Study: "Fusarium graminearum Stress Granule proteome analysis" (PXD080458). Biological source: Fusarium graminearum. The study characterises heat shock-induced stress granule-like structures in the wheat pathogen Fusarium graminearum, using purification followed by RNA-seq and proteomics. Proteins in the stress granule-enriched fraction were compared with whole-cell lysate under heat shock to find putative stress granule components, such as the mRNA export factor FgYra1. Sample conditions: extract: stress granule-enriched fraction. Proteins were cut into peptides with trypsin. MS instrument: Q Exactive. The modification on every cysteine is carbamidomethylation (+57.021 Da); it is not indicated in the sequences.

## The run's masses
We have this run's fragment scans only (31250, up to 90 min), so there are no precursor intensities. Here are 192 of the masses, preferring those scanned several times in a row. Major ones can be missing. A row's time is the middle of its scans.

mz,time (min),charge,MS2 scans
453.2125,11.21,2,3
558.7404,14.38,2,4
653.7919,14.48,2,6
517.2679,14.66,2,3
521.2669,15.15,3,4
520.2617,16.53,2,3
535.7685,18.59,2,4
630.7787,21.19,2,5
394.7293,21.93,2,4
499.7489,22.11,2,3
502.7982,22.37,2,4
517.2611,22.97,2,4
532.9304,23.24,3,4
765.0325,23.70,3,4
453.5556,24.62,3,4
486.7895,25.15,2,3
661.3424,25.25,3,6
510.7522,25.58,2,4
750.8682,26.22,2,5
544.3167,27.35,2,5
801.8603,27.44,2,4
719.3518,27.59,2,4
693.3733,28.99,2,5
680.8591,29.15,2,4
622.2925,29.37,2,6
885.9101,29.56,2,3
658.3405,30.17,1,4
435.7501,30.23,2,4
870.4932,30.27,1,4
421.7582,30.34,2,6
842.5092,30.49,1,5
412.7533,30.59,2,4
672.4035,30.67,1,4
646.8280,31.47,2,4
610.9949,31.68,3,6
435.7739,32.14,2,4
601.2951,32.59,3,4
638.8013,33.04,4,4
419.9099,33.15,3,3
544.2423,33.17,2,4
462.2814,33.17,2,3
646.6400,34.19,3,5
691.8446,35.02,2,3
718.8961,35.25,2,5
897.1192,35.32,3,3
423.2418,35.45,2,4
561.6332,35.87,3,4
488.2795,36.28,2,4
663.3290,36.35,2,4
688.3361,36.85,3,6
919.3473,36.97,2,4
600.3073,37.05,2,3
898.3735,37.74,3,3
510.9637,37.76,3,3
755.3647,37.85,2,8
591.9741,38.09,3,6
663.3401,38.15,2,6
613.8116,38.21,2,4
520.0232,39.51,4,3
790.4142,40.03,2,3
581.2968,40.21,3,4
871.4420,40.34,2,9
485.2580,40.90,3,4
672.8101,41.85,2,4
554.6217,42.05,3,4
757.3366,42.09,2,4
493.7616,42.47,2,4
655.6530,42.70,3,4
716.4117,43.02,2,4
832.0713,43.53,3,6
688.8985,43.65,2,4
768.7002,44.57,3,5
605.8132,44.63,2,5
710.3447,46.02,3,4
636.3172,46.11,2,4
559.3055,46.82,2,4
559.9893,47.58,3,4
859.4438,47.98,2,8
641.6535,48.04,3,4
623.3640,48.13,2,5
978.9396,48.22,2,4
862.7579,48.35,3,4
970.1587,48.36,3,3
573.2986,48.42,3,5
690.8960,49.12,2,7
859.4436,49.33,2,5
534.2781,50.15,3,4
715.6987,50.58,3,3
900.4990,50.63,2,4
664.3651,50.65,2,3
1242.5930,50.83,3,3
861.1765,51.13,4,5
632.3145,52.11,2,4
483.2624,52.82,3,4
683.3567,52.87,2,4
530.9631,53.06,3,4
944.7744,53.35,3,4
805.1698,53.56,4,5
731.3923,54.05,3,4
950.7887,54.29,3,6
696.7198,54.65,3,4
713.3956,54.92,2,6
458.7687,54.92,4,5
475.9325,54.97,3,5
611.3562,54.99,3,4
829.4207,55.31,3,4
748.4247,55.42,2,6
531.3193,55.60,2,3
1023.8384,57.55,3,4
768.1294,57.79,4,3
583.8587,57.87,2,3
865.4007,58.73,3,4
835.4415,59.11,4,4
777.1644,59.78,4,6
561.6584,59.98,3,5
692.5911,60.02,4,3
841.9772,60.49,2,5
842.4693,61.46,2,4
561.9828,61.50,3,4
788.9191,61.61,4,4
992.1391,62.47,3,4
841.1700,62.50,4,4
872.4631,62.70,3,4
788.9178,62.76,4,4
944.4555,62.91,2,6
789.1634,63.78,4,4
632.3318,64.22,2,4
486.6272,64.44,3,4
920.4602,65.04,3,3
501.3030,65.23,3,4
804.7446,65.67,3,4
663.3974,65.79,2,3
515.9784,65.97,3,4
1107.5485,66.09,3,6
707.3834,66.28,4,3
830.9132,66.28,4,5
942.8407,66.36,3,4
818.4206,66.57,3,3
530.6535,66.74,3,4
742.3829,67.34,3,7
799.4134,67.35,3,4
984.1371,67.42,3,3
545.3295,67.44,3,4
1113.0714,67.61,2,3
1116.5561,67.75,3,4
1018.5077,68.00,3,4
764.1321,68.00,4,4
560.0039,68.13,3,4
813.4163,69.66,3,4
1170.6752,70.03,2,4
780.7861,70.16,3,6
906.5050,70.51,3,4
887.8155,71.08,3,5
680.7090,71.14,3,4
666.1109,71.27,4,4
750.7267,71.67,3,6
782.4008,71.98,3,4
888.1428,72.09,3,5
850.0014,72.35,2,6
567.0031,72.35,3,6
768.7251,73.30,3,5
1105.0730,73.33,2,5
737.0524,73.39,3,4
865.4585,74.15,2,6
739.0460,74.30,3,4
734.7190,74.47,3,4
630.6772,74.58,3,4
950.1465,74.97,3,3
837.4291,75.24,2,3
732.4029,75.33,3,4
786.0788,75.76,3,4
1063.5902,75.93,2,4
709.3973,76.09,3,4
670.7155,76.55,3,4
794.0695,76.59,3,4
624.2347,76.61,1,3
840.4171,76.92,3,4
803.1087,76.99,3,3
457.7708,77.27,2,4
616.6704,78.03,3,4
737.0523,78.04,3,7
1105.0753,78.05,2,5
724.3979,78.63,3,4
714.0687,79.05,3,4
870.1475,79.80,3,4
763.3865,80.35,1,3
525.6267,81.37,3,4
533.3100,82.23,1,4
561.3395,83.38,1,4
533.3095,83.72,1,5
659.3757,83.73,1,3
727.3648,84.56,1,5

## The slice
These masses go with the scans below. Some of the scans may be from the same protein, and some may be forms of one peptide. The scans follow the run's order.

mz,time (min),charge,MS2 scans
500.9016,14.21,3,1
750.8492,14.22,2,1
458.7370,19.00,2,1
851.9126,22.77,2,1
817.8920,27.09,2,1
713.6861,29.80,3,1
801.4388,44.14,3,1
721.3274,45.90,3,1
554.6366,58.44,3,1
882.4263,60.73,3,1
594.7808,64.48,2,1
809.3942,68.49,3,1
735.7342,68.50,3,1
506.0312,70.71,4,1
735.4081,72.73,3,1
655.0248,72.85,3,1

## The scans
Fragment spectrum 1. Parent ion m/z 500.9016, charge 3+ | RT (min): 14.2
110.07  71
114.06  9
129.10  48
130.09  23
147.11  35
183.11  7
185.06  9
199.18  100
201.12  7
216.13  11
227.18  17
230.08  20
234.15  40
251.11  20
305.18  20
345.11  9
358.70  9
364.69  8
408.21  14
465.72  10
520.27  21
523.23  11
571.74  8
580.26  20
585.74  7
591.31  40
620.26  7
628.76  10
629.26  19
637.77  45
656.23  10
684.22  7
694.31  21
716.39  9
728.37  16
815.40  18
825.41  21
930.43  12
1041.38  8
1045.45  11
Proposed peptides:
1. LLDNDDSHASQASK, 99%
Source protein: Imidazoleglycerol-phosphate dehydratase (FUG_LOCUS356056, A0A2H3FUQ6, Gibberella zeae)
Explained peaks:
147.11: y1
234.15: y2
305.18: y3
520.27: y5
591.31: y6
728.37: y7
364.69: y7²⁺
815.40: y8
408.21: y8²⁺
930.43: y9
465.72: y9²⁺
1045.45: y10
523.23: y10²⁺
580.26: y11²⁺
637.77: y12²⁺
694.31: y13²⁺
227.18: b2
129.10: y1-H2O
130.09: y1-NH3
216.13: y2-H2O
571.74: y11-NH3²⁺
628.76: y12-H2O²⁺
629.26: y12-NH3²⁺
199.18: a2
230.08: int(DN)
345.11: int(DND)
110.07: H immonium

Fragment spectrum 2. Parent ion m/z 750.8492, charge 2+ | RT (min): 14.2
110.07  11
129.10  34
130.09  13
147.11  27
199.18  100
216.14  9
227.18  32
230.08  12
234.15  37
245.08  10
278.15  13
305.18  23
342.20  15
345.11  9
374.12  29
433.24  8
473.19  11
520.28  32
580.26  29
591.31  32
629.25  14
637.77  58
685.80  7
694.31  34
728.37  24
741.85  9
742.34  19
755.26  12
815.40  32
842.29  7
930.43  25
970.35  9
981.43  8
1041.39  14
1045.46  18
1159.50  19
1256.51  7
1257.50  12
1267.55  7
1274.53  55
Same neutral mass as scan 1, at another charge and at about the same time. Shared peaks include scan 1's y6, y7, y8, y9, y10, y11²⁺, y12²⁺ and y13²⁺.
Proposed peptides:
1. LLDNDDSHASQASK, 99%
Source protein: Imidazoleglycerol-phosphate dehydratase (FUG_LOCUS356056, A0A2H3FUQ6, Gibberella zeae)
Explained peaks:
147.11: y1
234.15: y2
305.18: y3
433.24: y4
520.28: y5
591.31: y6
728.37: y7
815.40: y8
930.43: y9
1045.46: y10
1159.50: y11
580.26: y11²⁺
1274.53: y12
637.77: y12²⁺
694.31: y13²⁺
227.18: b2
342.20: b3
981.43: b9
1267.55: b12
129.10: y1-H2O
130.09: y1-NH3
216.14: y2-H2O
1256.51: y12-H2O
1257.50: y12-NH3
629.25: y12-NH3²⁺
685.80: y13-NH3²⁺
199.18: a2
741.85: precursor-H2O²⁺
742.34: precursor-NH3²⁺
230.08: int(DN)
345.11: int(DND)
110.07: H immonium

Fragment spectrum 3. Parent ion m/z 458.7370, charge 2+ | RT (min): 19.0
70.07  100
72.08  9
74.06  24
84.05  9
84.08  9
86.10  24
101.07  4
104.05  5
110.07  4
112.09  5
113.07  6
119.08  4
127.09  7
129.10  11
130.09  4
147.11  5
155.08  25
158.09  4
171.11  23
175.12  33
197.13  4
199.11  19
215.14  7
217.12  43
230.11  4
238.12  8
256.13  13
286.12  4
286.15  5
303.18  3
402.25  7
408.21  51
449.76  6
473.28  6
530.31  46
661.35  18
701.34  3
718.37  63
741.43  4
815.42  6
Proposed peptides:
1. TPGMGAVQR, 99%
Source protein: Trafficking protein particle complex subunit 13 (FUG_LOCUS356273, A0A2H3G1I2, Gibberella zeae)
Explained peaks:
175.12: y1
303.18: y2
402.25: y3
473.28: y4
530.31: y5
661.35: y6
718.37: y7
815.42: y8
408.21: y8²⁺
199.11: b2
256.13: b3
158.09: y1-NH3
286.15: y2-NH3
701.34: y7-NH3
238.12: b3-H2O
74.06: a1
171.11: a2
127.09: int(PG-CO)
155.08: int(PG)
286.12: int(PGM)
70.07: P immonium
72.08: V immonium
84.05: Q-NH3 immonium
101.07: Q immonium
104.05: M immonium
112.09: R-NH3 immonium

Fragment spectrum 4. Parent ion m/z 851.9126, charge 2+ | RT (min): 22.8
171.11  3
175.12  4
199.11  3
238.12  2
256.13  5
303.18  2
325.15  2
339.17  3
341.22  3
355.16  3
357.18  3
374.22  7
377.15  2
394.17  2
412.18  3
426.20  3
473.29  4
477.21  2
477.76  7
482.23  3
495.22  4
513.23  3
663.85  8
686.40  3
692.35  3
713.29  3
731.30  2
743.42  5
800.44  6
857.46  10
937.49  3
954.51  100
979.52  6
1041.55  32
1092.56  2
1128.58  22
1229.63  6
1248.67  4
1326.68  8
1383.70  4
Proposed peptides:
1. MSTGPTSSPGGGGGVVAQR, 99%
Source protein: Fimbrin (FUG_LOCUS179162, A0A4U9EHN7, Gibberella zeae)
Explained peaks:
175.12: y1
303.18: y2
374.22: y3
473.29: y4
686.40: y7
743.42: y8
800.44: y9
857.46: y10
954.51: y11
477.76: y11²⁺
1041.55: y12
1128.58: y13
1229.63: y14
1326.68: y15
663.85: y15²⁺
1383.70: y16
692.35: y16²⁺
377.15: b4
937.49: y11-NH3
731.30: b8-H2O
171.11: int(VA)
199.11: int(PT)
238.12: int(TGP-H2O)
256.13: int(TGP)
357.18: int(TGPT)

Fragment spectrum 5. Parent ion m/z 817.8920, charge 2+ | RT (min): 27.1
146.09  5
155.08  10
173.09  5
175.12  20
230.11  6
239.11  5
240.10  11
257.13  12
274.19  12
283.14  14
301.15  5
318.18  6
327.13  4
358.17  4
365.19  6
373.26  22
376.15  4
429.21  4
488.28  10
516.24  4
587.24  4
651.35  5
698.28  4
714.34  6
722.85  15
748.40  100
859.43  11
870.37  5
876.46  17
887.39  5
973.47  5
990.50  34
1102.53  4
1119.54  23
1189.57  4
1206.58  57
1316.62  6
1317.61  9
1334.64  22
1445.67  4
Proposed peptides:
1. ATQQSENQPYDVVR, 99%
Source protein: Fimbrin (FUG_LOCUS179162, A0A4U9EHN7, Gibberella zeae)
Explained peaks:
175.12: y1
274.19: y2
373.26: y3
488.28: y4
651.35: y5
748.40: y6
876.46: y7
990.50: y8
1119.54: y9
1206.58: y10
1334.64: y11
173.09: b2
301.15: b3
429.21: b4
516.24: b5
887.39: b8
859.43: y7-NH3
973.47: y8-NH3
1102.53: y9-NH3
1316.62: y11-H2O
1317.61: y11-NH3
1445.67: y12-NH3
722.85: y12-H2O²⁺
155.08: b2-H2O
283.14: b3-H2O
870.37: b8-NH3
230.11: int(TQ)
257.13: int(QQ)
358.17: int(TQQ)
376.15: int(PYD)

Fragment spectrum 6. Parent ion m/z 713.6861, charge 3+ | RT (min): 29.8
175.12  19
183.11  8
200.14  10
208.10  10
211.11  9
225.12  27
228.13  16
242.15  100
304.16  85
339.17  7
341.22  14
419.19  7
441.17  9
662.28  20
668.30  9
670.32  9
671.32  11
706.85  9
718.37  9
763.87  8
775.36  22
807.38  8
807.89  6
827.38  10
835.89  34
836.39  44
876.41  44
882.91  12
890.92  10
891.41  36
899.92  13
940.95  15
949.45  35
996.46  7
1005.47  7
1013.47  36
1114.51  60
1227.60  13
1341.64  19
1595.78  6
Proposed peptides:
1. IQVQGSNANITHTINEDER, 99%
Source protein: Fimbrin (FUG_LOCUS179162, A0A4U9EHN7, Gibberella zeae)
Explained peaks:
175.12: y1
304.16: y2
419.19: y3
662.28: y5
775.36: y6
876.41: y7
1013.47: y8
1114.51: y9
1227.60: y10
1341.64: y11
671.32: y11²⁺
706.85: y12²⁺
763.87: y13²⁺
807.38: y14²⁺
835.89: y15²⁺
899.92: y16²⁺
949.45: y17²⁺
242.15: b2
341.22: b3
827.38: y15-NH3²⁺
890.92: y16-H2O²⁺
891.41: y16-NH3²⁺
940.95: y17-NH3²⁺
225.12: b2-NH3
200.14: int(QV-CO)
228.13: int(QV)
836.39: y15²⁺ M+1

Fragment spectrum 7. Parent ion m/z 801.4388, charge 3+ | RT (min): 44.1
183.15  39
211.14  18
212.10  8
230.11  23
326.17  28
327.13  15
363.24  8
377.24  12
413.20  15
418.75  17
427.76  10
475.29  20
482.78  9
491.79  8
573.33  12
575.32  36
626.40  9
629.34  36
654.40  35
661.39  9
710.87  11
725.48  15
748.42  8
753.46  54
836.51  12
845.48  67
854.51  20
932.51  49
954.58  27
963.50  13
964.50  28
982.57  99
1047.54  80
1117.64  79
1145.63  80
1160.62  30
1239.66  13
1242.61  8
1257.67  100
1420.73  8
Proposed peptides:
1. LSRPSLVTQYPIDSPSSVGASIK, 99%
Source protein: Trafficking protein particle complex subunit 13 (FUG_LOCUS356273, A0A2H3G1I2, Gibberella zeae)
Explained peaks:
475.29: y5
661.39: y7
748.42: y8
845.48: y9
932.51: y10
1047.54: y11
1160.62: y12
1257.67: y13
629.34: y13²⁺
1420.73: y14
710.87: y14²⁺
654.40: b6
753.46: b7
377.24: b7²⁺
854.51: b8
427.76: b8²⁺
982.57: b9
491.79: b9²⁺
1145.63: b10
573.33: b10²⁺
964.50: b18²⁺
1239.66: y13-H2O
836.51: b8-H2O
418.75: b8-H2O²⁺
482.78: b9-H2O²⁺
626.40: a6
954.58: a9
1117.64: a10
183.15: int(PI-CO)
211.14: int(PI)
212.10: int(TQ-H2O)
230.11: int(TQ)
326.17: int(PID)
413.20: int(PIDS)

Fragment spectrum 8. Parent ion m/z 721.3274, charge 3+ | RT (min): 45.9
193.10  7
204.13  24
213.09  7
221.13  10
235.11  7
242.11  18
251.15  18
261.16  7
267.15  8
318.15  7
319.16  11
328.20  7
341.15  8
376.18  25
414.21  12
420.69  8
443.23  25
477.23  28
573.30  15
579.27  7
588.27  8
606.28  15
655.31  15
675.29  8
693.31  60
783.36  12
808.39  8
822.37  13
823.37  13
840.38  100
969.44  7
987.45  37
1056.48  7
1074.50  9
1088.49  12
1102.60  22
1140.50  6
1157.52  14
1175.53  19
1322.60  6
Proposed peptides: no reliable match

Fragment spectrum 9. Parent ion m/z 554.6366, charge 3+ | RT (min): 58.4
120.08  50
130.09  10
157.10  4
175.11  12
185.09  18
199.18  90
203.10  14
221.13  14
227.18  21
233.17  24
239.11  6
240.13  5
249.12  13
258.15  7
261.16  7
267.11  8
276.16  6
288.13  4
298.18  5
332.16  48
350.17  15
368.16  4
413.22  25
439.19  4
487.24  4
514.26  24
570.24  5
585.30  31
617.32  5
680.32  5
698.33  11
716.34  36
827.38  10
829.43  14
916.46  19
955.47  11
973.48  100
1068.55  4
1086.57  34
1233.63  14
Proposed peptides:
1. LITTFIGSLMATHEK, 99%
Source protein: Fimbrin (FUG_LOCUS179162, A0A4U9EHN7, Gibberella zeae)
Explained peaks:
276.16: y2
413.22: y3
514.26: y4
585.30: y5
716.34: y6
829.43: y7
916.46: y8
973.48: y9
487.24: y9²⁺
1086.57: y10
1233.63: y11
617.32: y11²⁺
227.18: b2
130.09: y1-NH3
258.15: y2-H2O
249.12: y4-NH3²⁺
698.33: y6-H2O
955.47: y9-H2O
1068.55: y10-H2O
199.18: a2
175.11: int(TT-CO)
185.09: int(TT-H2O)
203.10: int(TT)
233.17: int(FI-CO)
239.11: int(TH)
261.16: int(FI)
267.11: int(HE)
332.16: int(TTF-H2O)
350.17: int(TTF)
368.16: int(THE)
439.19: int(ATHE)
120.08: F immonium

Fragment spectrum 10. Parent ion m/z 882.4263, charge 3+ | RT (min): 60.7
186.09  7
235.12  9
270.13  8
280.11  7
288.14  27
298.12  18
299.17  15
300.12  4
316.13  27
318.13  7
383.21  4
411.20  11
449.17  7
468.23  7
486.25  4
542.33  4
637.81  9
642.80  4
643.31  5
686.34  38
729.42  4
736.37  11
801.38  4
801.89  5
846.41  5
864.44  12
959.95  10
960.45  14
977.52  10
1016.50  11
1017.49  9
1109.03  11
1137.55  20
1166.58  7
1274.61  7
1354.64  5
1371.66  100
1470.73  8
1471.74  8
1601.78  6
Proposed peptides:
1. EWLGQLSTEMVPHCLQSFAQGAR, 99%
Source protein: Imidazoleglycerol-phosphate dehydratase (FUG_LOCUS356056, A0A2H3FUQ6, Gibberella zeae)
Explained peaks:
736.37: y7
864.44: y8
977.52: y9
1137.55: y10
637.81: y11²⁺
686.34: y12²⁺
1470.73: y13
1601.78: y14
801.38: y14²⁺
959.95: y17²⁺
1016.50: y18²⁺
1109.03: y20²⁺
316.13: b2
1274.61: b11
1371.66: b12
298.12: b2-H2O
411.20: b3-H2O
468.23: b4-H2O
1354.64: b12-NH3
288.14: a2
186.09: int(GQ)
235.12: int(PH)
299.17: int(LGQ)
300.12: int(STE-H2O)
318.13: int(STE)
449.17: int(STEM)
801.89: y14²⁺ M+1
960.45: y17²⁺ M+1
1471.74: y13 M+1

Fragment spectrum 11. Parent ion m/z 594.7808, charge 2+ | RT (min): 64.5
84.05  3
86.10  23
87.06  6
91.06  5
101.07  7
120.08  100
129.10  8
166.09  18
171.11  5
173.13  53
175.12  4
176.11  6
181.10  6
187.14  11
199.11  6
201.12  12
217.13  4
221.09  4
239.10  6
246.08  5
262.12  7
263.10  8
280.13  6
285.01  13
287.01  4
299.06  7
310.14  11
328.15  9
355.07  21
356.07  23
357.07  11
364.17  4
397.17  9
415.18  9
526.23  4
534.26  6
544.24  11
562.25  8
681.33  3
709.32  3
Proposed peptides: none found

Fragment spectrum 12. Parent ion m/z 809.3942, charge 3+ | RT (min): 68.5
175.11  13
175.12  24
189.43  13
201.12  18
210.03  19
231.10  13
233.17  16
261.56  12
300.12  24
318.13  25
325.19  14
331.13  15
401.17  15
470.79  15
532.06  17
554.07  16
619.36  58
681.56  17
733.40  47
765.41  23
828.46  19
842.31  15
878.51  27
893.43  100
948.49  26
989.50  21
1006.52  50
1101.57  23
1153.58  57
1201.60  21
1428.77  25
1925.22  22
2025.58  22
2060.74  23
Proposed peptides:
1. TTDITEDTPWIFICNPYIAR, 90%
Source protein: DUF1917 domain-containing protein (FUG_LOCUS356376, A0A2H3GFC1, Gibberella zeae)
Explained peaks:
175.12: y1
619.36: y5
733.40: y6
893.43: y7
1006.52: y8
1153.58: y9
318.13: b3
300.12: b3-H2O
175.11: a2
231.10: int(TE)

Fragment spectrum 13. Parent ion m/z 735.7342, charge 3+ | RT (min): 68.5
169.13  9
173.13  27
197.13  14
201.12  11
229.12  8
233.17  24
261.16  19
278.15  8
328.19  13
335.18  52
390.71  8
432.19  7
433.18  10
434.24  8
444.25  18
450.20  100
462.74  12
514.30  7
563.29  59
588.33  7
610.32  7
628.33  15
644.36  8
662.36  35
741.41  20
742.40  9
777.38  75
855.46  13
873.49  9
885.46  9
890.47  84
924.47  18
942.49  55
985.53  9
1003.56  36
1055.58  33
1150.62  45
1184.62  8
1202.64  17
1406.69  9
Proposed peptides:
1. SLKDPSIGSGIFLLDVLN(+0.98)GMK, 99%
Source protein: Fimbrin (FUG_LOCUS179162, A0A4U9EHN7, Gibberella zeae)
Explained peaks:
278.15: y2
335.18: y3
450.20: y4
563.29: y5
662.36: y6
777.38: y7
890.47: y8
1003.56: y9
1150.62: y10
201.12: b2
444.25: b4
628.33: b6
741.41: b7
885.46: b9
942.49: b10
1055.58: b11
1202.64: b12
432.19: y4-H2O
433.18: y4-NH3
610.32: b6-H2O
924.47: b10-H2O
462.74: b10-H2O²⁺
1184.62: b12-H2O
173.13: a2
229.12: int(LD)
233.17: int(IF-CO)
261.16: int(IF)
328.19: int(LDV)

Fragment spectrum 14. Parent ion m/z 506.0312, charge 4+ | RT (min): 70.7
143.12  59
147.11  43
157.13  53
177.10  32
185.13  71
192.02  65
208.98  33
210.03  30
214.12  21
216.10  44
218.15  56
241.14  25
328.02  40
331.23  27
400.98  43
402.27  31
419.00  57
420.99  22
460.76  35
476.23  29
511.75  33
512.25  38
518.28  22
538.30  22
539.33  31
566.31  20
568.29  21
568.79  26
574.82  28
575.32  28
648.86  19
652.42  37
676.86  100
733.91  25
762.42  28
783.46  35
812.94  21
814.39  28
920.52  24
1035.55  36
Proposed peptides:
1. IAVNTGIGFLDHMLHALAK, 99%
Source protein: Imidazoleglycerol-phosphate dehydratase (FUG_LOCUS356056, A0A2H3FUQ6, Gibberella zeae)
Explained peaks:
147.11: y1
218.15: y2
331.23: y3
402.27: y4
539.33: y5
652.42: y6
783.46: y7
920.52: y8
460.76: y8²⁺
1035.55: y9
518.28: y9²⁺
574.82: y10²⁺
676.86: y12²⁺
185.13: b2
566.31: y10-NH3²⁺
538.30: b6-H2O
157.13: a2
214.12: int(VN)
216.10: int(NT)
575.32: y10²⁺ M+1

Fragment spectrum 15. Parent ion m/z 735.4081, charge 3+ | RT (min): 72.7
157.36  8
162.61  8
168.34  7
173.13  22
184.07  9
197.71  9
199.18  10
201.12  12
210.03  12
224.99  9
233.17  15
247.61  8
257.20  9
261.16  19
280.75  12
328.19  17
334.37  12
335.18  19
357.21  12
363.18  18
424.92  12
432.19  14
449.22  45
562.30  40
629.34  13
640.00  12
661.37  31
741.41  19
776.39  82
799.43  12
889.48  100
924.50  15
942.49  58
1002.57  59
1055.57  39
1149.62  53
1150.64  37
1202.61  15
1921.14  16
Against scan 13, this peptide measures about 0.98 Da lighter. The peaks in common include scan 13's b2, b7, b10, b11 and y3. Moved by the same mass: scan 13's y4 to 449.22, y5 to 562.30, y6 to 661.37, y7 to 776.39, y8 to 889.48.
Proposed peptides:
1. SLKDPSIGSGIFLLDVLNGMK, 99%
Source protein: Fimbrin (FUG_LOCUS179162, A0A4U9EHN7, Gibberella zeae)
Explained peaks:
335.18: y3
449.22: y4
562.30: y5
661.37: y6
776.39: y7
889.48: y8
1002.57: y9
1149.62: y10
201.12: b2
741.41: b7
942.49: b10
1055.57: b11
432.19: y4-NH3
173.13: a2
233.17: int(IF-CO)
261.16: int(IF)
328.19: int(LDV)
357.21: int(LKD)

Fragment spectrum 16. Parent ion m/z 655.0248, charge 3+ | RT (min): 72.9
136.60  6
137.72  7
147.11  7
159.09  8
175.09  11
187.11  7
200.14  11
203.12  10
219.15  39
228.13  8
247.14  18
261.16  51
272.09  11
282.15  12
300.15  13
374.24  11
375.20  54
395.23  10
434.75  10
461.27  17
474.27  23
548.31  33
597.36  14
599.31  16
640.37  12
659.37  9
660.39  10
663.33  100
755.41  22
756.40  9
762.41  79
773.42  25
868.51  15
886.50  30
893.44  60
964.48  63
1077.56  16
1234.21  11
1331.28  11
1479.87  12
Proposed peptides:
1. FVQVPTTLLAMVDSSIGGK, 99%
Source protein: Pentafunctional AROM polypeptide (FUG_LOCUS72769, A0A4U9EGW6, Gibberella zeae)
Explained peaks:
147.11: y1
261.16: y3
374.24: y4
461.27: y5
548.31: y6
663.33: y7
762.41: y8
893.44: y9
964.48: y10
1077.56: y11
247.14: b2
375.20: b3
474.27: b4
773.42: b7
886.50: b8
187.11: y2-NH3
755.41: b7-H2O
219.15: a2
200.14: int(VQ-CO)
228.13: int(VQ)
597.36: int(PTTLLA)

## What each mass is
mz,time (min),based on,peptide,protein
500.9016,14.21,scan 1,LLDNDDSHASQASK,Imidazoleglycerol-phosphate dehydratase (A0A2H3FUQ6)
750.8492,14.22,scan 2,LLDNDDSHASQASK,Imidazoleglycerol-phosphate dehydratase (A0A2H3FUQ6)
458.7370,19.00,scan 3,TPGMGAVQR,Trafficking protein particle complex subunit 13 (A0A2H3G1I2)
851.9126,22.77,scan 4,MSTGPTSSPGGGGGVVAQR,Fimbrin (A0A4U9EHN7)
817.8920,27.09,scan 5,ATQQSENQPYDVVR,Fimbrin (A0A4U9EHN7)
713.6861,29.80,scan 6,IQVQGSNANITHTINEDER,Fimbrin (A0A4U9EHN7)
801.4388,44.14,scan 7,LSRPSLVTQYPIDSPSSVGASIK,Trafficking protein particle complex subunit 13 (A0A2H3G1I2)
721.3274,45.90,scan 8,unassigned,-
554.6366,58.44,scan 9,LITTFIGSLMATHEK,Fimbrin (A0A4U9EHN7)
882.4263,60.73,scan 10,EWLGQLSTEMVPHCLQSFAQGAR,Imidazoleglycerol-phosphate dehydratase (A0A2H3FUQ6)
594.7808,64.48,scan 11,unassigned,-
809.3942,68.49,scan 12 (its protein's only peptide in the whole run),TTDITEDTPWIFICNPYIAR,DUF1917 domain-containing protein (A0A2H3GFC1) (rests on one peptide)
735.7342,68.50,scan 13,SLKDPSIGSGIFLLDVLN(+0.98)GMK,Fimbrin (A0A4U9EHN7)
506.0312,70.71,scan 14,IAVNTGIGFLDHMLHALAK,Imidazoleglycerol-phosphate dehydratase (A0A2H3FUQ6)
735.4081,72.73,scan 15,SLKDPSIGSGIFLLDVLNGMK,Fimbrin (A0A4U9EHN7)
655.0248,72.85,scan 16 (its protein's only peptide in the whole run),FVQVPTTLLAMVDSSIGGK,Pentafunctional AROM polypeptide (A0A4U9EGW6) (rests on one peptide)

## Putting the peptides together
- Scans 1, 2, 10 and 14: 3 peptides of Imidazoleglycerol-phosphate dehydratase (FUG_LOCUS356056, A0A2H3FUQ6, Gibberella zeae). These scans cover residues 40-53, 57-75 and 154-176 of its 227 residues.
- Scans 3 and 7: 2 peptides of Trafficking protein particle complex subunit 13 (FUG_LOCUS356273, A0A2H3G1I2, Gibberella zeae). These scans cover residues 25-47 and 118-126 of its 317 residues.
- Scans 4, 5, 6, 9, 13 and 15: 5 peptides of Fimbrin (FUG_LOCUS179162, A0A4U9EHN7, Gibberella zeae). These scans cover residues 44-57, 93-111, 125-143, 564-584 and 634-648 of its 649 residues.